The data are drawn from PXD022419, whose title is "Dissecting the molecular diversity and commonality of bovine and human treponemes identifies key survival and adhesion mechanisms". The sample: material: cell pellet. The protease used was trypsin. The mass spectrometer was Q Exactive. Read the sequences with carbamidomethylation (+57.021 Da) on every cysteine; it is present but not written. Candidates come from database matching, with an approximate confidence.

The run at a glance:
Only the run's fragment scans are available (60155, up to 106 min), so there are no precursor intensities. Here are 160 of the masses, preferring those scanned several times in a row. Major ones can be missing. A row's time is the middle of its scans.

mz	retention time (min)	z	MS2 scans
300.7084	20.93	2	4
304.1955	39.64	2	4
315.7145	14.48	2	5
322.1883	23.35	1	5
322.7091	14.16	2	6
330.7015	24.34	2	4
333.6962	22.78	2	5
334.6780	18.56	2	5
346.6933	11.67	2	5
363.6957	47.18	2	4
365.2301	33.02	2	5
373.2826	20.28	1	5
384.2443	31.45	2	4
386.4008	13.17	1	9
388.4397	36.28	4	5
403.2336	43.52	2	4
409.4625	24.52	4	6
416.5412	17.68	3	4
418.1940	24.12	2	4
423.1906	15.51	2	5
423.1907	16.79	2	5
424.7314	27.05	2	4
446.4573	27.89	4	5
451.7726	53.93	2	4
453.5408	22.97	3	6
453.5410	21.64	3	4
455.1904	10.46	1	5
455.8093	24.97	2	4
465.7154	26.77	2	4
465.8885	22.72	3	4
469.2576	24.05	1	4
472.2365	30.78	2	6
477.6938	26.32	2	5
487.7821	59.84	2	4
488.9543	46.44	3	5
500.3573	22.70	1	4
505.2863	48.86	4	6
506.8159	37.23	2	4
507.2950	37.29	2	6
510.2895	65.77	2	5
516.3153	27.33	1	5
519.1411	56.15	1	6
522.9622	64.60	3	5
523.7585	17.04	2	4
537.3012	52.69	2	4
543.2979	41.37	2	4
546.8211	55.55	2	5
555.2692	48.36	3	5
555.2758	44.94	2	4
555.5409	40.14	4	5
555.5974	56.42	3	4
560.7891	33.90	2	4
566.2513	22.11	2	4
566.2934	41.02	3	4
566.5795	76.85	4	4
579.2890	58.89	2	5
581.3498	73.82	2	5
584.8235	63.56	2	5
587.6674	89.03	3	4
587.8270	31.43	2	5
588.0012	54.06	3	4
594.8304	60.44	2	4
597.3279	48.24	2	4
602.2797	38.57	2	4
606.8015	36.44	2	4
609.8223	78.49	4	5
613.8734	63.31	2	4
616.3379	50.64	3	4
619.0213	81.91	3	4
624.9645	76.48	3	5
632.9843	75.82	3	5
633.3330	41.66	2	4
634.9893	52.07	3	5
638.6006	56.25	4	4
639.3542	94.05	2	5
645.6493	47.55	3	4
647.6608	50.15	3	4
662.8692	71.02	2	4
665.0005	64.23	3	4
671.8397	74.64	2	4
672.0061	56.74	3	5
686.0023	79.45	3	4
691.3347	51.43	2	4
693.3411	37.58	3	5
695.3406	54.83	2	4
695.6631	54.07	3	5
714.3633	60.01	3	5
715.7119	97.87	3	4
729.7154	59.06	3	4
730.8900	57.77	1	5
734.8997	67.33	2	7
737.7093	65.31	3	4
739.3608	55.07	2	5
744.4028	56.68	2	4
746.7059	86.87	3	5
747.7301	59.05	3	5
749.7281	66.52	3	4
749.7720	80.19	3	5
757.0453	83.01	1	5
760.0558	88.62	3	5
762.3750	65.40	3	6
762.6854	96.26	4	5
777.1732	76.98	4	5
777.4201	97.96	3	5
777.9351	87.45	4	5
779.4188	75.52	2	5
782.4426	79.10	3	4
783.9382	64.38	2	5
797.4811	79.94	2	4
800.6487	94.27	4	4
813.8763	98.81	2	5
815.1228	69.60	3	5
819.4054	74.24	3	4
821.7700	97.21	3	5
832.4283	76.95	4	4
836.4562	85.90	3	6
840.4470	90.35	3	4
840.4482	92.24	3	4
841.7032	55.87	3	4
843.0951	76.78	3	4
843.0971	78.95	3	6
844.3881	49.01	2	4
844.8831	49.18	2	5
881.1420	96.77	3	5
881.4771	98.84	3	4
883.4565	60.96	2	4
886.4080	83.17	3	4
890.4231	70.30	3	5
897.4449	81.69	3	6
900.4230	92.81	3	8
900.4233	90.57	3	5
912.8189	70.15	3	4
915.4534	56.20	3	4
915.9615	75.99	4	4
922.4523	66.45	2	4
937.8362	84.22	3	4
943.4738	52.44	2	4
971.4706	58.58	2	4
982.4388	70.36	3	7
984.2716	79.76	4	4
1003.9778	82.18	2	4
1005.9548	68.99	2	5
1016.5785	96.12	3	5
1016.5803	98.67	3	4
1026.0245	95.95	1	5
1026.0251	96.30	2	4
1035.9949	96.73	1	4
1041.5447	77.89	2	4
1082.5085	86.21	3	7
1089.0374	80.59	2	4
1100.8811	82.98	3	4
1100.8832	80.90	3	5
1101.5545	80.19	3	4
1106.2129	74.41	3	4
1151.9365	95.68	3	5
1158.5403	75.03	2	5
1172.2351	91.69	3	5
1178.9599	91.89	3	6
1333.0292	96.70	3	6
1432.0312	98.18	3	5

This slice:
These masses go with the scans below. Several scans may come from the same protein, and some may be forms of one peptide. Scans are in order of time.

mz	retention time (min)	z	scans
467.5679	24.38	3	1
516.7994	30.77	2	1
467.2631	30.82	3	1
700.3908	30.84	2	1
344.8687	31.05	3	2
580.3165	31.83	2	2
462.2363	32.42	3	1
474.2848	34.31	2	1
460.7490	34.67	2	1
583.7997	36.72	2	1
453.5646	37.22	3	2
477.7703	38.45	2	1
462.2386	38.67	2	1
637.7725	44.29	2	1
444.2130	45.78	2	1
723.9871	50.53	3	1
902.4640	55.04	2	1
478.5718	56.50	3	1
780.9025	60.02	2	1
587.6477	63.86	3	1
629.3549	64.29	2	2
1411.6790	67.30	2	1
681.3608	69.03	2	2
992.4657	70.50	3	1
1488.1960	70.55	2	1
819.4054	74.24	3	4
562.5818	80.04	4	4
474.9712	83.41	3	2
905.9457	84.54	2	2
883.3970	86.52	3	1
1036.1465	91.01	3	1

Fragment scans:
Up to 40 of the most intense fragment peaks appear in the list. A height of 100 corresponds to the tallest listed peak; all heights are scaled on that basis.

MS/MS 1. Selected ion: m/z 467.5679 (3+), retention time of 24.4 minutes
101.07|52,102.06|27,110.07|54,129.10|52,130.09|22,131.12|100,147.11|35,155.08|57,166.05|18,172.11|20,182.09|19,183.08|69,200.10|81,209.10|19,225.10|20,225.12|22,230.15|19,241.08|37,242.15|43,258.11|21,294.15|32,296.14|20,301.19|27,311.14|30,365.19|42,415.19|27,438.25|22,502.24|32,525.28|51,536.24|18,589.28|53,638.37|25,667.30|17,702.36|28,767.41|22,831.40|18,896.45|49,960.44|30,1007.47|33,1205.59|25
Fragment matches: [(147.11, "y1 +K"), (294.15, "y2 +M(+15.99)"), (365.19, "y3 +A"), (502.24, "y4 +H"), (589.28, "y5 +S"), (702.36, "y6 +L"), (831.40, "y7 +E"), (960.44, "y8 +E"), (242.15, "b2 +IQ"), (129.10, "y1-H2O"), (130.09, "y1-NH3"), (230.15, "y2-CH4SO"), (301.19, "y3-CH4SO"), (438.25, "y4-CH4SO"), (525.28, "y5-CH4SO"), (638.37, "y6-CH4SO"), (767.41, "y7-CH4SO"), (896.45, "y8-CH4SO"), (536.24, "y9-NH3 2+"), (225.12, "b2-NH3"), (296.14, "int. SHA"), (101.07, "imm Q"), (102.06, "imm E"), (110.07, "imm H")]
Top candidate: IQAQEELSHAM(+15.99)K [very high, 99%]
Source protein: Ferritin (ftnA, A0A0B7GY71, Treponema phagedenis)

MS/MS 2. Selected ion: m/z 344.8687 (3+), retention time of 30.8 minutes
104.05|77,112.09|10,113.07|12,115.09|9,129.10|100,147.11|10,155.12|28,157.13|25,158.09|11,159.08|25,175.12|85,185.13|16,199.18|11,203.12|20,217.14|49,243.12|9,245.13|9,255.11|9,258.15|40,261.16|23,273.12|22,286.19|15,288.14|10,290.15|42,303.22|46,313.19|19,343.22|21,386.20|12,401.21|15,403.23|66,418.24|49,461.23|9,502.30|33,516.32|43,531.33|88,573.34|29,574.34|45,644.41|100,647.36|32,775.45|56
Fragment matches: [(147.11, "y1 +K"), (303.22, "y2 +R"), (418.24, "y3 +D"), (531.33, "y4 +I"), (644.41, "y5 +L"), (775.45, "y6 +M"), (159.08, "b2 +TG"), (258.15, "b3 +V"), (129.10, "y1-H2O"), (286.19, "y2-NH3"), (401.21, "y3-NH3"), (288.14, "int. GVM"), (104.05, "imm M"), (112.09, "imm R-NH3")]
Top candidate: TGVMLIDRK [very high, 99%]
Source protein: Ferritin (ftnA, A0A0B7GY71, Treponema phagedenis)

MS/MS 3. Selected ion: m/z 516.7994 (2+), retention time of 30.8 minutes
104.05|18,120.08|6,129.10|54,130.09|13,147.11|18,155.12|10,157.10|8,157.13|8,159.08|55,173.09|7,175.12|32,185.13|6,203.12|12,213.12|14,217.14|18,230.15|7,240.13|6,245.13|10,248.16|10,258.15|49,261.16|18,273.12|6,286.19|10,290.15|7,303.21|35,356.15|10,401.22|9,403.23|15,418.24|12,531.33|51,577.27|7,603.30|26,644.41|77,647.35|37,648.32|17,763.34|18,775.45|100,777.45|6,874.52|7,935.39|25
The same neutral mass as scan 2, at another charge and at about the same time. Shared peaks include that scan's b2, b3, y1, y2, y3, y4, y5 and y6.
Fragment matches: [(147.11, "y1 +K"), (303.21, "y2 +R"), (418.24, "y3 +D"), (531.33, "y4 +I"), (644.41, "y5 +L"), (775.45, "y6 +M"), (874.52, "y7 +V"), (159.08, "b2 +TG"), (258.15, "b3 +V"), (129.10, "y1-H2O"), (130.09, "y1-NH3"), (286.19, "y2-NH3"), (401.22, "y3-NH3"), (240.13, "b3-H2O"), (230.15, "a3"), (157.10, "int. GV"), (217.14, "int. ML-CO"), (245.13, "int. ML"), (104.05, "imm M")]
Top candidate: TGVMLIDRK [very high, 99%]
Source protein: Ferritin (ftnA, A0A0B7GY71, Treponema phagedenis)

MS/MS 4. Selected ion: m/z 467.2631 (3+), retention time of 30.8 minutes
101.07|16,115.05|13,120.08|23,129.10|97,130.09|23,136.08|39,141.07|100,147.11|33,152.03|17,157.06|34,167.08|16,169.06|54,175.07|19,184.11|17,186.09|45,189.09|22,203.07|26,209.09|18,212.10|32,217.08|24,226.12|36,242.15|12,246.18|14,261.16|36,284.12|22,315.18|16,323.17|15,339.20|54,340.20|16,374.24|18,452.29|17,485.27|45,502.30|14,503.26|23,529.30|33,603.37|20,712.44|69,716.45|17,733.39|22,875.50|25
Fragment matches: [(147.11, "y1 +K"), (261.16, "y2 +N"), (374.24, "y3 +L"), (502.30, "y4 +Q"), (712.44, "y6 +PL"), (875.50, "y7 +Y"), (186.09, "b2 +AN"), (129.10, "y1-H2O"), (130.09, "y1-NH3"), (485.27, "y4-NH3"), (169.06, "b2-NH3"), (339.20, "int. PLQ"), (452.29, "int. PLQL"), (503.26, "int. PNKY"), (101.07, "imm Q"), (136.08, "imm Y")]
Top candidate: ANPNKYPLQLNK [very high, 99%]
Source protein: Uncharacterized protein (TPHV1_50034, A0A0B7GVQ7, Treponema phagedenis)

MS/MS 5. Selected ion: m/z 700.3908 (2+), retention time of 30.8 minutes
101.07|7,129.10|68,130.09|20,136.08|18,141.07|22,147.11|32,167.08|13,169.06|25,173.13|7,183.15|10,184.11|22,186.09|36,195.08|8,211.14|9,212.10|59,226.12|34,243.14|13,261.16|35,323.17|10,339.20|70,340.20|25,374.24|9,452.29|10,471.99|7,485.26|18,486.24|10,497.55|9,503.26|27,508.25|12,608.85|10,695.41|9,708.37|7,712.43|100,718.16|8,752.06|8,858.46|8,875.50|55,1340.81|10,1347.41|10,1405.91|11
Same neutral mass as scan 4, in a different charge state and at about the same time. Recurring here: scan 4's b2, y1, y2, y3, y6 and y7.
Fragment matches: [(147.11, "y1 +K"), (261.16, "y2 +N"), (374.24, "y3 +L"), (712.43, "y6 +PLQ"), (875.50, "y7 +Y"), (186.09, "b2 +AN"), (129.10, "y1-H2O"), (130.09, "y1-NH3"), (243.14, "y2-H2O"), (695.41, "y6-NH3"), (169.06, "b2-NH3"), (508.25, "b5-NH3"), (183.15, "int. PL-CO"), (184.11, "int. NP-CO"), (211.14, "int. PL"), (212.10, "int. NP"), (339.20, "int. PLQ"), (340.20, "int. PNK"), (452.29, "int. PLQL"), (503.26, "int. PNKY"), (101.07, "imm Q"), (136.08, "imm Y")]
Top candidate: ANPNKYPLQLNK [very high, 99%]
Source protein: Uncharacterized protein (TPHV1_50034, A0A0B7GVQ7, Treponema phagedenis)

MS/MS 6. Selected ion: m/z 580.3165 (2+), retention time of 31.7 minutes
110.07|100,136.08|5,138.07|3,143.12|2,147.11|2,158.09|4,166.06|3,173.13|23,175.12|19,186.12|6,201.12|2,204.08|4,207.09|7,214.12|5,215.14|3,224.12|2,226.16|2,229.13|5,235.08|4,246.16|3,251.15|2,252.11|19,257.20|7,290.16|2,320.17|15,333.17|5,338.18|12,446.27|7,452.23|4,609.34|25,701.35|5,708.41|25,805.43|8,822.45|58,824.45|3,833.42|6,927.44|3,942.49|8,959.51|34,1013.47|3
Fragment matches: [(175.12, "y1 +R"), (246.16, "y2 +A"), (446.27, "y4 +SL"), (609.34, "y5 +Y"), (708.41, "y6 +V"), (822.45, "y7 +N"), (959.51, "y8 +H"), (201.12, "b2 +SI"), (338.18, "b3 +H"), (452.23, "b4 +N"), (158.09, "y1-NH3"), (229.13, "y2-NH3"), (805.43, "y7-NH3"), (942.49, "y8-NH3"), (320.17, "b3-H2O"), (173.13, "a2"), (186.12, "int. NV-CO"), (214.12, "int. NV"), (224.12, "int. HN-CO"), (251.15, "int. IH"), (252.11, "int. HN"), (110.07, "imm H"), (136.08, "imm Y")]
Top candidate: SIHNVYSLAR [very high, 99%]
Source protein: Ferritin (ftnA, A0A0B7GY71, Treponema phagedenis)

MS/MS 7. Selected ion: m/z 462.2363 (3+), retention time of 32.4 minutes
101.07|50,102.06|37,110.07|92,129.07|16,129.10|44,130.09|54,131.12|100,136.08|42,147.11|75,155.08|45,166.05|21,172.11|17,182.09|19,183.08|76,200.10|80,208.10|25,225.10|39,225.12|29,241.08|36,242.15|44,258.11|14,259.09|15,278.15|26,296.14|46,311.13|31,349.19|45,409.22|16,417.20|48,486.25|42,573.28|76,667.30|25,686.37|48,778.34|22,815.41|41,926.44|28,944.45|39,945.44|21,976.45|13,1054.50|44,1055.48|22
Relative to scan 1, the neutral mass is about 15.99 Da lighter. The peaks in common include scan 1's b2 and y1. Moved by the same mass: scan 1's y2 to 278.15, y3 to 349.19, y4 to 486.25, y5 to 573.28, y6 to 686.37.
Fragment matches: [(147.11, "y1 +K"), (278.15, "y2 +M"), (349.19, "y3 +A"), (486.25, "y4 +H"), (573.28, "y5 +S"), (686.37, "y6 +L"), (815.41, "y7 +E"), (944.45, "y8 +E"), (242.15, "b2 +IQ"), (129.10, "y1-H2O"), (130.09, "y1-NH3"), (926.44, "y8-H2O"), (1054.50, "y9-H2O"), (1055.48, "y9-NH3"), (225.12, "b2-NH3"), (172.11, "int. QA-CO"), (200.10, "int. QA"), (225.10, "int. SH"), (241.08, "int. EE-H2O"), (258.11, "int. QE"), (259.09, "int. EE"), (296.14, "int. SHA"), (409.22, "int. LSHA"), (101.07, "imm Q"), (102.06, "imm E"), (110.07, "imm H")]
Top candidate: IQAQEELSHAMK [very high, 99%]
Source protein: Ferritin (ftnA, A0A0B7GY71, Treponema phagedenis)

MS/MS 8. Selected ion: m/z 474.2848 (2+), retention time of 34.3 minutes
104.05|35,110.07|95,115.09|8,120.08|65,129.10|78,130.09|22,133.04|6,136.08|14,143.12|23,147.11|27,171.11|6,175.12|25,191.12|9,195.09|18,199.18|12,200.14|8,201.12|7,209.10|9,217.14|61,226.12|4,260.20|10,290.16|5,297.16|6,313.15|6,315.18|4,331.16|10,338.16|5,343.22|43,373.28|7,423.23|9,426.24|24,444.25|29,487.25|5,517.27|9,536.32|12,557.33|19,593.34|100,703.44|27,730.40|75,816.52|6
Fragment matches: [(147.11, "y1 +K"), (260.20, "y2 +L"), (373.28, "y3 +L"), (703.44, "y6 +SDK"), (816.52, "y7 +L"), (129.10, "y1-H2O"), (130.09, "y1-NH3"), (217.14, "a2"), (313.15, "int. SDK-H2O"), (331.16, "int. SDK"), (444.25, "int. LSDK"), (104.05, "imm M")]
Top candidate: MLSDKLLK [very high, 99%]
Source protein: Ferritin (ftnA, A0A0B7GY71, Treponema phagedenis)
Likely interfering peptide: FAHGIFTR [z=2] - y1 175.12, y3 423.23, y4 536.32, y5 593.34, y6 730.40

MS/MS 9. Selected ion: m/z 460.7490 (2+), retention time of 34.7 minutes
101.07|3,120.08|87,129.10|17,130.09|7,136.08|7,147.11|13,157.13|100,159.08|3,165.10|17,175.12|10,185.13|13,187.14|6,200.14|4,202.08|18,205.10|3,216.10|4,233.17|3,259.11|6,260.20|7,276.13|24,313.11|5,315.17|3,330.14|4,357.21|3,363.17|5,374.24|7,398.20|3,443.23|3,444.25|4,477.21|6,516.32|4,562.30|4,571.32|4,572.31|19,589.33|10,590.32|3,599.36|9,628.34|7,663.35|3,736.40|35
Fragment matches: [(175.12, "y1 +R"), (516.32, "y4 +LID"), (663.35, "y5 +M(+15.99)"), (159.08, "b2 +TG")]
Top candidate: TGVM(+15.99)LIDR [high, 90%]
Source protein: Ferritin (ftnA, A0A0B7GY71, Treponema phagedenis)

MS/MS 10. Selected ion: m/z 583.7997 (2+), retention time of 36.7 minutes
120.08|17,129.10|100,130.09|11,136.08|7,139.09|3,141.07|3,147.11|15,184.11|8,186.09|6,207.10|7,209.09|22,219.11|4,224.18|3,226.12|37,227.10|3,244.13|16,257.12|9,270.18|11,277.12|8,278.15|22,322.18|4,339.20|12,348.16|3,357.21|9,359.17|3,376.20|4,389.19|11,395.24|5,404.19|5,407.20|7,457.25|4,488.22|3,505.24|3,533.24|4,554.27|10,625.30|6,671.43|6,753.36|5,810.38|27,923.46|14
Fragment matches: [(147.11, "y1 +K"), (278.15, "y2 +M"), (407.20, "y3 +E"), (554.27, "y4 +F"), (625.30, "y5 +A"), (753.36, "y7 +GA"), (810.38, "y8 +G"), (923.46, "y9 +L"), (244.13, "b2 +DK"), (357.21, "b3 +L"), (129.10, "y1-H2O"), (130.09, "y1-NH3"), (389.19, "y3-H2O"), (226.12, "b2-H2O"), (227.10, "b2-NH3"), (339.20, "b3-H2O"), (186.09, "int. GGA"), (219.11, "int. AF"), (257.12, "int. GGAA"), (277.12, "int. FE"), (348.16, "int. AFE"), (120.08, "imm F")]
Top candidate: DKLGGAAFEMK [very high, 99%]
Source protein: Uncharacterized protein (TPHV1_50034, A0A0B7GVQ7, Treponema phagedenis)

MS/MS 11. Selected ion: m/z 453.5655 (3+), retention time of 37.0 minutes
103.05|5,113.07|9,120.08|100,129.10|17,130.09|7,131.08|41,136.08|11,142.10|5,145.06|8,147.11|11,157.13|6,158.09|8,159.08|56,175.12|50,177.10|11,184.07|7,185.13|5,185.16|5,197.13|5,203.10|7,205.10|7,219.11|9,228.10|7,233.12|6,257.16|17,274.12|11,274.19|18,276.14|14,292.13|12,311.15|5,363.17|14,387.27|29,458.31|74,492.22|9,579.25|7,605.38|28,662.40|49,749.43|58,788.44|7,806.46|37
Fragment matches: nothing assigned
Top candidate: no confident match
Some peaks fit a peptide that may have been co-isolated: TGSGFAIVR [z=2] - b2 159.08, y1 175.12, y2 274.19, y3 387.27, y4 458.31, y5 605.38, y6 662.40, y7 749.43, y8 806.46

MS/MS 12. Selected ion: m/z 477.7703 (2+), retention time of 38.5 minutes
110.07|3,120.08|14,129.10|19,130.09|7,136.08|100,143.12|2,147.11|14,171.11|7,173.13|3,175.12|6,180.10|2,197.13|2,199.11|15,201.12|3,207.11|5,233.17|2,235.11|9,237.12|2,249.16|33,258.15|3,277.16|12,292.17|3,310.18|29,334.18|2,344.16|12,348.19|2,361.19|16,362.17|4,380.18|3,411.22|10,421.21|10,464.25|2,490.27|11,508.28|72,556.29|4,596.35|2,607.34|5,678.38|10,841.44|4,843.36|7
Fragment matches: [(147.11, "y1 +K"), (310.18, "y2 +Y"), (411.22, "y3 +T"), (508.28, "y4 +P"), (607.34, "y5 +V"), (678.38, "y6 +A"), (841.44, "y7 +Y"), (277.16, "b2 +IY"), (348.19, "b3 +A"), (129.10, "y1-H2O"), (130.09, "y1-NH3"), (292.17, "y2-H2O"), (490.27, "y4-H2O"), (249.16, "a2"), (143.12, "int. AV-CO"), (171.11, "int. AV"), (197.13, "int. VP"), (199.11, "int. PT"), (207.11, "int. YA-CO"), (235.11, "int. YA"), (334.18, "int. YAV"), (344.16, "int. PTY-H2O"), (362.17, "int. PTY"), (136.08, "imm Y")]
Top candidate: IYAVPTYK [very high, 99%]
Source protein: Uncharacterized protein (TPHV1_50034, A0A0B7GVQ7, Treponema phagedenis)

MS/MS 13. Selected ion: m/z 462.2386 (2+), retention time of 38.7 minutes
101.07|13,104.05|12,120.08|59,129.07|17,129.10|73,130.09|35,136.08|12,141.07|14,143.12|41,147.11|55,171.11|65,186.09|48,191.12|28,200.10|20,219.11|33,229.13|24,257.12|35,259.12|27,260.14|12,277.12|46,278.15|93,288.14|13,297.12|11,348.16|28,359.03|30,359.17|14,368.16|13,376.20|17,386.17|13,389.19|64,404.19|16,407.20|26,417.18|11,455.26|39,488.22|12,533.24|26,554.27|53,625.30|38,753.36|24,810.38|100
Compared with scan 10, the neutral mass is about 243.12 Da lighter. Shared peaks include scan 10's y1, y2, y3, y4, y5, y7 and y8.
Fragment matches: [(147.11, "y1 +K"), (278.15, "y2 +M"), (407.20, "y3 +E"), (554.27, "y4 +F"), (625.30, "y5 +A"), (753.36, "y7 +GA"), (810.38, "y8 +G"), (171.11, "b2 +LG"), (129.10, "y1-H2O"), (130.09, "y1-NH3"), (260.14, "y2-H2O"), (389.19, "y3-H2O"), (143.12, "a2"), (101.07, "int. GA-CO"), (129.07, "int. GA"), (186.09, "int. GGA"), (191.12, "int. AF-CO"), (200.10, "int. GAA"), (219.11, "int. AF"), (257.12, "int. GGAA"), (277.12, "int. FE"), (348.16, "int. AFE"), (104.05, "imm M"), (120.08, "imm F")]
Top candidate: LGGAAFEMK [very high, 99%]
Source protein: Uncharacterized protein (TPHV1_50034, A0A0B7GVQ7, Treponema phagedenis)

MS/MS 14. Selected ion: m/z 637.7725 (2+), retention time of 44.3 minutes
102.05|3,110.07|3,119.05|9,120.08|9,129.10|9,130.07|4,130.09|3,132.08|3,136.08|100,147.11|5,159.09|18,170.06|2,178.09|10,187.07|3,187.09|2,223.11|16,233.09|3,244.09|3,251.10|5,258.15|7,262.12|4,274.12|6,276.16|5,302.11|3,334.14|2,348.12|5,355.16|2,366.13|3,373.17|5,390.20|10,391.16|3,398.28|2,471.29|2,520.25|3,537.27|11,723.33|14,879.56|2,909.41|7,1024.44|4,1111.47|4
Fragment matches: [(147.11, "y1 +K"), (276.16, "y2 +E"), (390.20, "y3 +N"), (537.27, "y4 +F"), (723.33, "y6 +GE"), (909.41, "y7 +W"), (1024.44, "y8 +D"), (1111.47, "y9 +S"), (251.10, "b2 +YS"), (366.13, "b3 +D"), (129.10, "y1-H2O"), (130.09, "y1-NH3"), (258.15, "y2-H2O"), (373.17, "y3-NH3"), (520.25, "y4-NH3"), (233.09, "b2-H2O"), (348.12, "b3-H2O"), (223.11, "a2"), (187.07, "int. GE"), (262.12, "int. FN"), (274.12, "int. DW-CO"), (302.11, "int. DW"), (334.14, "int. GEF"), (391.16, "int. EFN"), (102.05, "imm E"), (120.08, "imm F"), (136.08, "imm Y"), (159.09, "imm W")]
Top candidate: YSDWGEFNEK [very high, 99%]
Source protein: Uncharacterized protein (TPHV1_50034, A0A0B7GVQ7, Treponema phagedenis)

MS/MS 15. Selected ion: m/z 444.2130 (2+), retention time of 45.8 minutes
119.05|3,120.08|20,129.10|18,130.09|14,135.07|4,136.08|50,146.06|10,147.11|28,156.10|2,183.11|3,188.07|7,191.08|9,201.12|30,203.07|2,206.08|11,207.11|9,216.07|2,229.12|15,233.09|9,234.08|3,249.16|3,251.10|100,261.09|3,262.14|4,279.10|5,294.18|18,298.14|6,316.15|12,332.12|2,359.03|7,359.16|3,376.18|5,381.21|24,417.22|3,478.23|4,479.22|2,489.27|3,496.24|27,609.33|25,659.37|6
Fragment matches: [(147.11, "y1 +K"), (294.18, "y2 +F"), (381.21, "y3 +S"), (496.24, "y4 +D"), (609.33, "y5 +I"), (279.10, "b2 +DY"), (129.10, "y1-H2O"), (130.09, "y1-NH3"), (478.23, "y4-H2O"), (479.22, "y4-NH3"), (261.09, "b2-H2O"), (251.10, "a2"), (201.12, "int. ID-CO"), (203.07, "int. DS"), (229.12, "int. ID"), (298.14, "int. IDS-H2O"), (316.15, "int. IDS"), (120.08, "imm F"), (136.08, "imm Y")]
Top candidate: DYIDSFK [very high, 99%]
Source protein: Ferritin (ftnA, A0A0B7GY71, Treponema phagedenis)

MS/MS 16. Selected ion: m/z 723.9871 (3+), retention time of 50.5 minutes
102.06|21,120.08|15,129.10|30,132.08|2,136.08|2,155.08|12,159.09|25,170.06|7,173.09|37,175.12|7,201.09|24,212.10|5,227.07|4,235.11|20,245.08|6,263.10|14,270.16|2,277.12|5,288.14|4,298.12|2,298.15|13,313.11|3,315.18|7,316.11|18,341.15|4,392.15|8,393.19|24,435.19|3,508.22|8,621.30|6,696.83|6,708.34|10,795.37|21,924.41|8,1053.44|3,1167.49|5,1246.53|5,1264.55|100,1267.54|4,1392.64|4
Fragment matches: [(175.12, "y1 +R"), (393.19, "y3 +SM"), (508.22, "y4 +D"), (621.30, "y5 +L"), (708.34, "y6 +S"), (795.37, "y7 +S"), (924.41, "y8 +E"), (1053.44, "y9 +E"), (1167.49, "y10 +N"), (1264.55, "y11 +P"), (1392.64, "y12 +K"), (696.83, "y12 2+"), (201.09, "b2 +AE"), (316.11, "b3 +D"), (1246.53, "b10"), (173.09, "a2"), (212.10, "int. PN"), (227.07, "int. ED-H2O"), (235.11, "int. DF-CO"), (245.08, "int. ED"), (263.10, "int. DF"), (277.12, "int. FE"), (315.18, "int. WK"), (341.15, "int. PNE"), (392.15, "int. EDF"), (102.06, "imm E"), (120.08, "imm F"), (159.09, "imm W")]
Top candidate: AEDFEWKPNEESSLDSMR [very high, 99%]
Source protein: Uncharacterized protein (TPHV1_50034, A0A0B7GVQ7, Treponema phagedenis)

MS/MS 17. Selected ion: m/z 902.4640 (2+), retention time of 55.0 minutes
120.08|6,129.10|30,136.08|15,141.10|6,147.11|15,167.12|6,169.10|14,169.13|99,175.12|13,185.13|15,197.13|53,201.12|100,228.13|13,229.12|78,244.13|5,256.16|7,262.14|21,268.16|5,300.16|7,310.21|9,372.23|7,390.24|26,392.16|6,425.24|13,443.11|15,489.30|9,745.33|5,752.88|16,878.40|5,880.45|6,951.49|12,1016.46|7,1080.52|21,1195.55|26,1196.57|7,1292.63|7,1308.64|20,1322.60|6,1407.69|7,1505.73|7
Fragment matches: [(147.11, "y1 +K"), (262.14, "y2 +D"), (390.24, "y3 +K"), (489.30, "y4 +V"), (880.45, "y7 +NNY"), (951.49, "y8 +A"), (1080.52, "y9 +E"), (1195.55, "y10 +D"), (1308.64, "y11 +L"), (1407.69, "y12 +V"), (752.88, "y13 2+ +P"), (229.12, "b2 +DL"), (300.16, "b3 +A"), (129.10, "y1-H2O"), (244.13, "y2-H2O"), (372.23, "y3-H2O"), (201.12, "a2"), (141.10, "int. AP-CO"), (169.10, "int. AP"), (169.13, "int. PV-CO"), (185.13, "int. LA"), (197.13, "int. PV"), (268.16, "int. APV"), (310.21, "int. PVL"), (425.24, "int. PVLD"), (136.08, "imm Y")]
Top candidate: DLAPVLDEANNYVKDK [very high, 99%]
Source protein: Uncharacterized protein (TPHV1_50034, A0A0B7GVQ7, Treponema phagedenis)

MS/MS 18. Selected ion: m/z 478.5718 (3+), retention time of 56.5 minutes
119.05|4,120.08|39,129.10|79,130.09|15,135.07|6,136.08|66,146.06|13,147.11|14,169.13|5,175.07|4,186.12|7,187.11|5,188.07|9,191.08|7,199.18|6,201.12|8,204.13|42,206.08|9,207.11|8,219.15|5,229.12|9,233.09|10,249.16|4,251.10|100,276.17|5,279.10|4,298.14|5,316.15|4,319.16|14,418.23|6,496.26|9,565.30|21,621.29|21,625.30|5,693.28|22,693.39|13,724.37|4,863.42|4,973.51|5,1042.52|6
Relative to scan 15, this peptide measures about 546.28 Da heavier. Recurring here: scan 15's b2 and y1. Moved by the same mass: that scan's y4 to 1042.52 (y9 here).
Fragment matches: [(147.11, "y1 +K"), (204.13, "y2 +G"), (319.16, "y3 +D"), (418.23, "y4 +V"), (565.30, "y5 +F"), (693.39, "y6 +K"), (1042.52, "y9 +DSF"), (279.10, "b2 +DY"), (129.10, "y1-H2O"), (130.09, "y1-NH3"), (186.12, "y2-H2O"), (187.11, "y2-NH3"), (251.10, "a2"), (201.12, "int. ID-CO"), (229.12, "int. ID"), (276.17, "int. FK"), (298.14, "int. IDS-H2O"), (316.15, "int. IDS"), (120.08, "imm F"), (136.08, "imm Y")]
Top candidate: DYIDSFKFVDGK [very high, 99%]
Source protein: Ferritin (ftnA, A0A0B7GY71, Treponema phagedenis)

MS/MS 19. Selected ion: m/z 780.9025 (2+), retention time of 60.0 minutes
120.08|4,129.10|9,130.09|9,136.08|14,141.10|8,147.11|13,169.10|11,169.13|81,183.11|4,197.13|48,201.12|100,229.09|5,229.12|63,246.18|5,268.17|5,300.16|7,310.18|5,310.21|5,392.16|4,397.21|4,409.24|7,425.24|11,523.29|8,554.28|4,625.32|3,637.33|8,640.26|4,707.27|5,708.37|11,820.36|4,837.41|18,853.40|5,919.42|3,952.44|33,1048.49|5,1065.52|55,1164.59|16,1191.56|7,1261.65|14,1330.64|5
Relative to scan 17, this peptide measures about 243.12 Da lighter. The peaks in common include that scan's b2, b3 and y1. Shifted by that mass: scan 17's y4 to 246.18 (y2 here), y7 to 637.33 (y5 here), y8 to 708.37 (y6 here), y9 to 837.41 (y7 here), y10 to 952.44 (y8 here).
Fragment matches: [(147.11, "y1 +K"), (246.18, "y2 +V"), (409.24, "y3 +Y"), (523.29, "y4 +N"), (637.33, "y5 +N"), (708.37, "y6 +A"), (837.41, "y7 +E"), (952.44, "y8 +D"), (1065.52, "y9 +L"), (1164.59, "y10 +V"), (1261.65, "y11 +P"), (229.12, "b2 +DL"), (300.16, "b3 +A"), (397.21, "b4 +P"), (129.10, "y1-H2O"), (130.09, "y1-NH3"), (1048.49, "y9-NH3"), (201.12, "a2"), (141.10, "int. AP-CO"), (169.10, "int. AP"), (169.13, "int. PV-CO"), (197.13, "int. PV"), (229.09, "int. NN"), (268.17, "int. APV"), (310.21, "int. PVL"), (392.16, "int. NNY"), (425.24, "int. PVLD"), (554.28, "int. PVLDE"), (625.32, "int. PVLDEA"), (136.08, "imm Y")]
Top candidate: DLAPVLDEANNYVK [very high, 99%]
Source protein: Uncharacterized protein (TPHV1_50034, A0A0B7GVQ7, Treponema phagedenis)

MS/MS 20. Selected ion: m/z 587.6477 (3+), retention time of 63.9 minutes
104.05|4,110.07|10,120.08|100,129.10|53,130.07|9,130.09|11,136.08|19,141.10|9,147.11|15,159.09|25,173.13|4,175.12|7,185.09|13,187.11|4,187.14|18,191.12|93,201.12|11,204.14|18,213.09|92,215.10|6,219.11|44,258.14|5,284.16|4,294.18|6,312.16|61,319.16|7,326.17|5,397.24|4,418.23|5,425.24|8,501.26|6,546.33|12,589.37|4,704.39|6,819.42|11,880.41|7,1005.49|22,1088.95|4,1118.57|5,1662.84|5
Fragment matches: [(147.11, "y1 +K"), (204.14, "y2 +G"), (319.16, "y3 +D"), (418.23, "y4 +V"), (546.33, "y5 +K"), (704.39, "y7 +SA"), (819.42, "y8 +D"), (1005.49, "y9 +W"), (1118.57, "y10 +L"), (219.11, "b2 +AF"), (129.10, "y1-H2O"), (130.09, "y1-NH3"), (187.11, "y2-NH3"), (191.12, "a2"), (185.09, "int. PD-CO"), (213.09, "int. PD"), (215.10, "int. DV"), (312.16, "int. PDV"), (326.17, "int. IPD"), (425.24, "int. IPDV"), (120.08, "imm F"), (159.09, "imm W")]
Top candidate: AFIPDVLWDSAKVDGK [very high, 99%]
Source protein: Uncharacterized protein (TPHV1_50034, A0A0B7GVQ7, Treponema phagedenis)

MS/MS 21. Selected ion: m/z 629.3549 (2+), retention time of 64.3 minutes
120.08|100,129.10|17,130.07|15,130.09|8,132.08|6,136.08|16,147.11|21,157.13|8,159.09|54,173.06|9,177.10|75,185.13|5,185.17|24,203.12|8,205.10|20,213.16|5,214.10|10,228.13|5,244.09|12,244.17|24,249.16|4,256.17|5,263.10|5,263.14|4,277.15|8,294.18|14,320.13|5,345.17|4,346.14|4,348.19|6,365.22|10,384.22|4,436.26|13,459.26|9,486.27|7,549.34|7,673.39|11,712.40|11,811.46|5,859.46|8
Fragment matches: [(147.11, "y1 +K"), (244.17, "y2 +P"), (459.26, "y5 +GGT"), (673.39, "y7 +TI"), (859.46, "y8 +W"), (213.16, "b2 +LV"), (129.10, "y1-H2O"), (130.09, "y1-NH3"), (384.22, "y4-H2O"), (185.17, "a2"), (228.13, "int. IGG"), (159.09, "imm W")]
Top candidate: LVWWTIGGTPK [very high, 99%]
Source protein: Uncharacterized protein (TPHV1_50034, A0A0B7GVQ7, Treponema phagedenis)
Likely interfering peptide: GFDGAVYLAAFK [z=2] - b2 205.10, y2 294.18, b3 320.13, y3 365.22, y4 436.26, y5 549.34, y6 712.40

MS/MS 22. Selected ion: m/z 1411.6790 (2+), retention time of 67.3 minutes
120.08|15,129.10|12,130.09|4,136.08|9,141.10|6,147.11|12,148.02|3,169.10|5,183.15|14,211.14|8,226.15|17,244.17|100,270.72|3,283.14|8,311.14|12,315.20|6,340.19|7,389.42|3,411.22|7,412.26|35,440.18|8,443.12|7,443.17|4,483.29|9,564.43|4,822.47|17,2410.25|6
Fragment matches: [(147.11, "y1 +K"), (244.17, "y2 +P"), (315.20, "y3 +A"), (412.26, "y4 +P"), (483.29, "y5 +A"), (822.47, "y8 +PIE"), (311.14, "b2 +FY"), (440.18, "b3 +E"), (129.10, "y1-H2O"), (130.09, "y1-NH3"), (226.15, "y2-H2O"), (283.14, "a2"), (141.10, "int. AP-CO"), (169.10, "int. AP"), (183.15, "int. LP-CO"), (211.14, "int. LP"), (340.19, "int. PIE"), (411.22, "int. PIEA"), (120.08, "imm F"), (136.08, "imm Y")]
Top candidate: FYEYIYDRDSQMEFLPIEAPAPK [high, 90%]
Source protein: Ferritin (ftnA, A0A0B7GY71, Treponema phagedenis)

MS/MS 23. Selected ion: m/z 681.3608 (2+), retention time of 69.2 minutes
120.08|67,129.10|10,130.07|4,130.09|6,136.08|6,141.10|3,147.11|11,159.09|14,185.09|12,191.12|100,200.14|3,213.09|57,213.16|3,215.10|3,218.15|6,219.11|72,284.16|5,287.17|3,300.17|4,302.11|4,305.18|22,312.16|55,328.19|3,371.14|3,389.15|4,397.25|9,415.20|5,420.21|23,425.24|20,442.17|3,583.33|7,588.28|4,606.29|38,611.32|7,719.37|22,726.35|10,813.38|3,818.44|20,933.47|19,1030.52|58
Against scan 20, this peptide measures about 399.21 Da lighter. The peaks in common include that scan's b2 and y1. Moved by the same mass: scan 20's y7 to 305.18 (y3 here), y8 to 420.21 (y4 here), y9 to 606.29 (y5 here), y10 to 719.37 (y6 here).
Fragment matches: [(147.11, "y1 +K"), (218.15, "y2 +A"), (305.18, "y3 +S"), (420.21, "y4 +D"), (606.29, "y5 +W"), (719.37, "y6 +L"), (818.44, "y7 +V"), (933.47, "y8 +D"), (1030.52, "y9 +P"), (219.11, "b2 +AF"), (129.10, "y1-H2O"), (130.09, "y1-NH3"), (200.14, "y2-H2O"), (287.17, "y3-H2O"), (588.28, "y5-H2O"), (191.12, "a2"), (185.09, "int. PD-CO"), (213.09, "int. PD"), (213.16, "int. VL"), (215.10, "int. DV"), (300.17, "int. LW"), (302.11, "int. WD"), (312.16, "int. PDV"), (328.19, "int. DVL"), (371.14, "int. WDS-H2O"), (389.15, "int. WDS"), (415.20, "int. LWD"), (425.24, "int. IPDV"), (611.32, "int. PDVLW"), (726.35, "int. PDVLWD"), (120.08, "imm F"), (159.09, "imm W")]
Top candidate: AFIPDVLWDSAK [very high, 99%]
Source protein: Uncharacterized protein (TPHV1_50034, A0A0B7GVQ7, Treponema phagedenis)

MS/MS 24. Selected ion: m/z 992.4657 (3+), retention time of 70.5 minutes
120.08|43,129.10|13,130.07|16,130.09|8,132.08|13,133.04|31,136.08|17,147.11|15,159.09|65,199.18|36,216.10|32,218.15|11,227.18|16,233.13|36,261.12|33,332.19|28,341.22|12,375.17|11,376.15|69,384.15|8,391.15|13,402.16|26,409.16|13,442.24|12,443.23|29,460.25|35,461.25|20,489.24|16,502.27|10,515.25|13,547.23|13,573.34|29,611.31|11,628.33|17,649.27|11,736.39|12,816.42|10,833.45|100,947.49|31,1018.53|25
Fragment matches: [(147.11, "y1 +K"), (218.15, "y2 +A"), (332.19, "y3 +N"), (460.25, "y4 +Q"), (573.34, "y5 +I"), (736.39, "y6 +Y"), (833.45, "y7 +P"), (947.49, "y8 +N"), (1018.53, "y9 +A"), (227.18, "b2 +II"), (341.22, "b3 +N"), (628.33, "b6 +TGE"), (129.10, "y1-H2O"), (130.09, "y1-NH3"), (443.23, "y4-NH3"), (816.42, "y7-NH3"), (611.31, "b6-NH3"), (199.18, "a2"), (216.10, "int. NT"), (233.13, "int. PY-CO"), (261.12, "int. PY"), (375.17, "int. NPY"), (376.15, "int. PYD"), (391.15, "int. CFT-H2O"), (402.16, "int. NTGE"), (409.16, "int. CFT"), (489.24, "int. PYDI"), (502.27, "int. PYIQ"), (649.27, "int. PYDIC"), (120.08, "imm F"), (133.04, "imm C(cam)"), (136.08, "imm Y"), (159.09, "imm W")]
Top candidate: IINTGEPYDICFTCSWANPYIQNAK [very high, 99%]
Source protein: Uncharacterized protein (TPHV1_50034, A0A0B7GVQ7, Treponema phagedenis)

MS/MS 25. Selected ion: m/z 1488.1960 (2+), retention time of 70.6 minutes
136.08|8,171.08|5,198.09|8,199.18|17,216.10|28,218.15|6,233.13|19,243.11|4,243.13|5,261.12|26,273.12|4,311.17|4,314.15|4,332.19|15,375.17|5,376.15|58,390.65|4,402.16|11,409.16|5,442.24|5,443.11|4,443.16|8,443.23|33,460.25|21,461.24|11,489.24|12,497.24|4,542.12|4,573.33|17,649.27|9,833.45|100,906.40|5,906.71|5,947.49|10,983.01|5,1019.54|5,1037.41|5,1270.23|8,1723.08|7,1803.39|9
The same neutral mass as scan 24, in a different charge state and at about the same time. Recurring here: that scan's y2, y3, y4, y5, y7 and y8.
Fragment matches: [(218.15, "y2 +AK"), (332.19, "y3 +N"), (460.25, "y4 +Q"), (573.33, "y5 +I"), (833.45, "y7 +PY"), (947.49, "y8 +N"), (442.24, "y4-H2O"), (443.23, "y4-NH3"), (199.18, "a2"), (198.09, "int. NT-H2O"), (216.10, "int. NT"), (233.13, "int. PY-CO"), (243.11, "int. QN"), (261.12, "int. PY"), (314.15, "int. QNA"), (375.17, "int. NPY"), (376.15, "int. PYD"), (402.16, "int. NTGE"), (409.16, "int. CFT"), (489.24, "int. PYDI"), (649.27, "int. PYDIC"), (136.08, "imm Y")]
Top candidate: IINTGEPYDICFTCSWANPYIQNAK [high, 90%]
Source protein: Uncharacterized protein (TPHV1_50034, A0A0B7GVQ7, Treponema phagedenis)

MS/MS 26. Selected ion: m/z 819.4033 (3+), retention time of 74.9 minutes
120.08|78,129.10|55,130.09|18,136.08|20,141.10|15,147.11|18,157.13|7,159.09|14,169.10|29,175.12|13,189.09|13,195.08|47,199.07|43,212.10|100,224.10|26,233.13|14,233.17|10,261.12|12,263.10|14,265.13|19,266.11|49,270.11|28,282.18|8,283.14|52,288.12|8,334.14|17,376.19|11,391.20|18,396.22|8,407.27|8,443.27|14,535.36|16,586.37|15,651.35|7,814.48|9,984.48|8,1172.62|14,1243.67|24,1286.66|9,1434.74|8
Fragment matches: [(175.12, "y1 +R"), (586.37, "y5"), (814.48, "y7 +LD"), (1172.62, "y10 +KDD"), (1286.66, "y11 +N"), (288.12, "b3 +DTA"), (199.07, "b2-H2O"), (270.11, "b3-H2O"), (189.09, "a2"), (391.20, "int. TAFA"), (120.08, "imm F"), (136.08, "imm Y"), (159.09, "imm W")]
Top candidate: DTAFAPYWAFNKDDLDALNLR [high, 90%]
Source protein: Uncharacterized protein (TPHV1_50034, A0A0B7GVQ7, Treponema phagedenis)
Likely interfering peptide: NPALADFLFDKFIK [z=2] - y1 147.11, b2 212.10, b3 283.14, b4 396.22, y3 407.27, y4 535.36, y10 1243.67

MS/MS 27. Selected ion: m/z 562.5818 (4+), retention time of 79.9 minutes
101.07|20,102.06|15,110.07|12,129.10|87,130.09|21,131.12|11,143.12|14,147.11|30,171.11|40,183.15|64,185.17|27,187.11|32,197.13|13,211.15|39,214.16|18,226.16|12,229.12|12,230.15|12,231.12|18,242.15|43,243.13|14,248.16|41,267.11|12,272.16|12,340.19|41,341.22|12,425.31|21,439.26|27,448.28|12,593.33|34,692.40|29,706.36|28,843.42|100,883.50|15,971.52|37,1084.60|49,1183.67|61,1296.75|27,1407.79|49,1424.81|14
Fragment matches: [(147.11, "y1 +K"), (248.16, "y2 +T"), (448.28, "y4 +SI"), (706.36, "y6 +EE"), (843.42, "y7 +H"), (971.52, "y8 +K"), (1084.60, "y9 +L"), (1183.67, "y10 +V"), (1296.75, "y11 +I"), (1424.81, "y12 +Q"), (883.50, "y15 2+ +EVL"), (171.11, "b2 +LG"), (272.16, "b3 +T"), (129.10, "y1-H2O"), (130.09, "y1-NH3"), (230.15, "y2-H2O"), (1407.79, "y12-NH3"), (593.33, "b6-H2O"), (692.40, "b7-H2O"), (143.12, "a2"), (183.15, "int. PL-CO"), (211.15, "int. PL"), (214.16, "int. LQ-CO"), (229.12, "int. EV"), (242.15, "int. LQ"), (243.13, "int. LE"), (267.11, "int. HE"), (340.19, "int. PLE"), (439.26, "int. PLEV"), (101.07, "imm Q"), (102.06, "imm E"), (110.07, "imm H")]
Top candidate: LGTPLEVLQIVLKHEESITK [very high, 99%]
Source protein: Ferritin (ftnA, A0A0B7GY71, Treponema phagedenis)

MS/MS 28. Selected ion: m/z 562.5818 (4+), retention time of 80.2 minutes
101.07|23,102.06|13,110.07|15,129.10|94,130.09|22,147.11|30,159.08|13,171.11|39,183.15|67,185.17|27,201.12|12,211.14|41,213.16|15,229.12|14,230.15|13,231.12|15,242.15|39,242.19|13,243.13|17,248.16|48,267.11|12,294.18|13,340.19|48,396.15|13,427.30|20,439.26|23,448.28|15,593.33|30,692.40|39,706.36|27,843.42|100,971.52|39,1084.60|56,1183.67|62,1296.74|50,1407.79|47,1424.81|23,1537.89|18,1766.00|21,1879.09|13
Same precursor as scan 27 and at about the same time. Shared peaks include that scan's y4, y6, y7, y8, y9, y10, y11 and y12.
Fragment matches: [(147.11, "y1 +K"), (248.16, "y2 +T"), (448.28, "y4 +SI"), (706.36, "y6 +EE"), (843.42, "y7 +H"), (971.52, "y8 +K"), (1084.60, "y9 +L"), (1183.67, "y10 +V"), (1296.74, "y11 +I"), (1424.81, "y12 +Q"), (1537.89, "y13 +L"), (1766.00, "y15 +EV"), (1879.09, "y16 +L"), (171.11, "b2 +LG"), (129.10, "y1-H2O"), (130.09, "y1-NH3"), (230.15, "y2-H2O"), (1407.79, "y12-NH3"), (593.33, "b6-H2O"), (692.40, "b7-H2O"), (159.08, "int. GT"), (183.15, "int. PL-CO"), (185.17, "int. VL-CO"), (201.12, "int. SI"), (211.14, "int. PL"), (213.16, "int. VL"), (229.12, "int. EV"), (242.15, "int. LQ"), (242.19, "int. LK"), (243.13, "int. LE"), (267.11, "int. HE"), (340.19, "int. PLE"), (396.15, "int. HEE"), (439.26, "int. PLEV"), (101.07, "imm Q"), (102.06, "imm E"), (110.07, "imm H")]
Top candidate: LGTPLEVLQIVLKHEESITK [very high, 99%]
Source protein: Ferritin (ftnA, A0A0B7GY71, Treponema phagedenis)

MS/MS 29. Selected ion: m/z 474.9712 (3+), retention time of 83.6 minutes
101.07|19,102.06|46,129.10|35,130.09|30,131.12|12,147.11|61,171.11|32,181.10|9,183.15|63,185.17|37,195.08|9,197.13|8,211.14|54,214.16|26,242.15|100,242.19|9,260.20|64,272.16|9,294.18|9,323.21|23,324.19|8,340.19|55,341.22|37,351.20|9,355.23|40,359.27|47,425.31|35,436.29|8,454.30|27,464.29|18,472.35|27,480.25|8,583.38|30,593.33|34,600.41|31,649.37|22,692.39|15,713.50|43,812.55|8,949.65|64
Relative to scan 27, the neutral mass is about 824.41 Da lighter. Recurring here: that scan's b2, b3 and y1. Moved by the same mass: scan 27's y9 to 260.20 (y2 here), y10 to 359.27 (y3 here), y11 to 472.35 (y4 here), y12 to 600.41 (y5 here).
Fragment matches: [(147.11, "y1 +K"), (260.20, "y2 +L"), (359.27, "y3 +V"), (472.35, "y4 +I"), (600.41, "y5 +Q"), (713.50, "y6 +L"), (812.55, "y7 +V"), (171.11, "b2 +LG"), (272.16, "b3 +T"), (129.10, "y1-H2O"), (130.09, "y1-NH3"), (242.19, "y2-H2O"), (583.38, "y5-NH3"), (351.20, "b4-H2O"), (464.29, "b5-H2O"), (593.33, "b6-H2O"), (692.39, "b7-H2O"), (340.19, "int. PLE"), (341.22, "int. VLQ"), (355.23, "int. LQI"), (454.30, "int. VLQI"), (101.07, "imm Q"), (102.06, "imm E")]
Top candidate: LGTPLEVLQIVLK [very high, 99%]
Source protein: Ferritin (ftnA, A0A0B7GY71, Treponema phagedenis)

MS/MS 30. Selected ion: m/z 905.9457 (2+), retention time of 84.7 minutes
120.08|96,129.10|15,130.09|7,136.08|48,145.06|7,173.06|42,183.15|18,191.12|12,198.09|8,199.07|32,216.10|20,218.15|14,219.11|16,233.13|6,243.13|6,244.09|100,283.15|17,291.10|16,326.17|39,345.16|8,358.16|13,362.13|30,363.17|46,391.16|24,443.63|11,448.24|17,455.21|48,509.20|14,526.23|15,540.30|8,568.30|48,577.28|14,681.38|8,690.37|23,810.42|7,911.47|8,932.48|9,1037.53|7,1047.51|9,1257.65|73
Fragment matches: [(218.15, "y2 +AK"), (448.24, "y4 +TE"), (577.28, "y5 +E"), (690.37, "y6 +L"), (932.48, "y8 +EL"), (1047.51, "y9 +D"), (1257.65, "y11 +PL"), (173.06, "b2 +N(+0.98)G"), (244.09, "b3 +A"), (391.16, "b4 +F"), (129.10, "y1-H2O"), (130.09, "y1-NH3"), (145.06, "a2"), (216.10, "a3"), (363.17, "a4"), (191.12, "int. AF-CO"), (219.11, "int. AF"), (243.13, "int. EL"), (326.17, "int. PLD"), (358.16, "int. LDE"), (455.21, "int. PLDE"), (568.30, "int. PLDEL"), (681.38, "int. PLDELL"), (120.08, "imm F"), (136.08, "imm Y")]
Top candidate: N(+0.98)GAFYPLDELLETEAK [very high, 98%]
Source protein: Uncharacterized protein (TPHV1_50034, A0A0B7GVQ7, Treponema phagedenis)

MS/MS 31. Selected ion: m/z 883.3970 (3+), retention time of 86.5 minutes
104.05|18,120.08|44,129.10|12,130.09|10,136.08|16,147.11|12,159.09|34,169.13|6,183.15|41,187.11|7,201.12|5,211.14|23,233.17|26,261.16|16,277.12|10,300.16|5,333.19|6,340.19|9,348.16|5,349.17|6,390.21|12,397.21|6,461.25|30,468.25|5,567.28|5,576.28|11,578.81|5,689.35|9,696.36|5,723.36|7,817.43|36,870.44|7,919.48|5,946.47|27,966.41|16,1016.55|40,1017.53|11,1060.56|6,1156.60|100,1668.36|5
Fragment matches: [(147.11, "y1 +K"), (349.17, "y3 +SD"), (567.28, "y5 +AF"), (723.36, "y7 +GV"), (919.48, "y9 +PV"), (1016.55, "y10 +P"), (689.35, "y13 2+ +M(+15.99)LT"), (129.10, "y1-H2O"), (130.09, "y1-NH3"), (104.05, "imm M"), (120.08, "imm F"), (159.09, "imm W")]
Top candidate: DGWAGMFDEFDM(+15.99)LTPPVGVAFSDK [low, 60%]; else DGWAGM(+15.99)FDEFDMLTPPVGVAFSDK [very low, 25%]
Source protein: Uncharacterized protein (TPHV1_50034, A0A0B7GVQ7, Treponema phagedenis)
Likely interfering peptide: LFEAQMMDLSVNIPLEGALDAGWK [z=3] - b2 261.16, y2 333.19, y3 390.21, y4 461.25, y5 576.28, y8 817.43, y9 946.47, b8 966.41, y11 1156.60

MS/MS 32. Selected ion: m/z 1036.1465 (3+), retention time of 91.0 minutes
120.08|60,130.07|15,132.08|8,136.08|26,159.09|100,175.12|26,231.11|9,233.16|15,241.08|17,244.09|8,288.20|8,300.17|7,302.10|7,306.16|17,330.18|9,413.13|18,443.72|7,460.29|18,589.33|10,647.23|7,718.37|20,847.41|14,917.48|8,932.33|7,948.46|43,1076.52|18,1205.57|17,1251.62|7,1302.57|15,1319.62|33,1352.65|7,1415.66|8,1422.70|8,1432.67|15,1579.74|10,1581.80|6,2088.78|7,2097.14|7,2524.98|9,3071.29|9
Fragment matches: [(175.12, "y1 +R"), (288.20, "y2 +L"), (460.29, "y4 +AT"), (589.33, "y5 +E"), (718.37, "y6 +E"), (847.41, "y7 +E"), (948.46, "y8 +T"), (1076.52, "y9 +Q"), (1205.57, "y10 +E"), (1319.62, "y11 +N"), (1432.67, "y12 +I"), (1579.74, "y13 +F"), (1302.57, "y11-NH3"), (1415.66, "y12-NH3"), (241.08, "b2-H2O"), (413.13, "b4-H2O"), (647.23, "b6-H2O"), (244.09, "int. NE"), (300.17, "int. IW"), (302.10, "int. EGD"), (120.08, "imm F"), (136.08, "imm Y"), (159.09, "imm W")]
Top candidate: EEGDYASESFLIWFINEQTEEEATLR [high, 90%]
Source protein: Ferritin (ftnA, A0A0B7GY71, Treponema phagedenis)

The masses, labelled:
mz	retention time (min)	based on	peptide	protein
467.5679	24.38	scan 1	IQAQEELSHAM(+15.99)K	ftnA
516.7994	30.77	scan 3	TGVMLIDRK	ftnA
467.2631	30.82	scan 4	ANPNKYPLQLNK	Uncharacterized protein (A0A0B7GVQ7)
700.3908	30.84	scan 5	ANPNKYPLQLNK	Uncharacterized protein (A0A0B7GVQ7)
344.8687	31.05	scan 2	TGVMLIDRK	ftnA
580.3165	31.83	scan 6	SIHNVYSLAR	ftnA
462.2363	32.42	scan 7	IQAQEELSHAMK	ftnA
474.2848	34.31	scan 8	MLSDKLLK	ftnA
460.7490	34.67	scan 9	TGVM(+15.99)LIDR	ftnA
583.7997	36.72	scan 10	DKLGGAAFEMK	Uncharacterized protein (A0A0B7GVQ7)
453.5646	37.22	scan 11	unlabelled	-
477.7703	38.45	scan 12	IYAVPTYK	Uncharacterized protein (A0A0B7GVQ7)
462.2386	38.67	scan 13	LGGAAFEMK	Uncharacterized protein (A0A0B7GVQ7)
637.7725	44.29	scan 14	YSDWGEFNEK	Uncharacterized protein (A0A0B7GVQ7)
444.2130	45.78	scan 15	DYIDSFK	ftnA
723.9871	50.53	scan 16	AEDFEWKPNEESSLDSMR	Uncharacterized protein (A0A0B7GVQ7)
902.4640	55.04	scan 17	DLAPVLDEANNYVKDK	Uncharacterized protein (A0A0B7GVQ7)
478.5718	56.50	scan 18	DYIDSFKFVDGK	ftnA
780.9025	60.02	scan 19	DLAPVLDEANNYVK	Uncharacterized protein (A0A0B7GVQ7)
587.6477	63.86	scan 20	AFIPDVLWDSAKVDGK	Uncharacterized protein (A0A0B7GVQ7)
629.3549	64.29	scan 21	LVWWTIGGTPK	Uncharacterized protein (A0A0B7GVQ7)
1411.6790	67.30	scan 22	FYEYIYDRDSQMEFLPIEAPAPK	ftnA
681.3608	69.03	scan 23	AFIPDVLWDSAK	Uncharacterized protein (A0A0B7GVQ7)
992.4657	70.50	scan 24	IINTGEPYDICFTCSWANPYIQNAK	Uncharacterized protein (A0A0B7GVQ7)
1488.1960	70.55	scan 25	IINTGEPYDICFTCSWANPYIQNAK	Uncharacterized protein (A0A0B7GVQ7)
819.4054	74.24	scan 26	DTAFAPYWAFNKDDLDALNLR	Uncharacterized protein (A0A0B7GVQ7)
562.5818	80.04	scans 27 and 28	LGTPLEVLQIVLKHEESITK	ftnA
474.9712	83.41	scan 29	LGTPLEVLQIVLK	ftnA
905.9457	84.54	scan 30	N(+0.98)GAFYPLDELLETEAK	Uncharacterized protein (A0A0B7GVQ7)
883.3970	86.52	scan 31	DGWAGMFDEFDM(+15.99)LTPPVGVAFSDK (site uncertain)	Uncharacterized protein (A0A0B7GVQ7)
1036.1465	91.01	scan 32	EEGDYASESFLIWFINEQTEEEATLR	ftnA

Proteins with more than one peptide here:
- Scans 1, 2, 3, 6, 7, 8, 9, 15, 18, 22, 27, 28, 29 and 32: 11 peptides of Ferritin (ftnA, A0A0B7GY71, Treponema phagedenis). These scans cover residues 1-8 and 45-156 of its 162 residues.
- Scans 4, 5, 10, 12, 13, 14, 16, 17, 19, 20, 21, 23, 24, 25, 26, 30 and 31: 15 peptides of Uncharacterized protein (TPHV1_50034, A0A0B7GVQ7, Treponema phagedenis). These scans cover residues 31-76, 80-120, 124-186 and 198-233 of its 480 residues.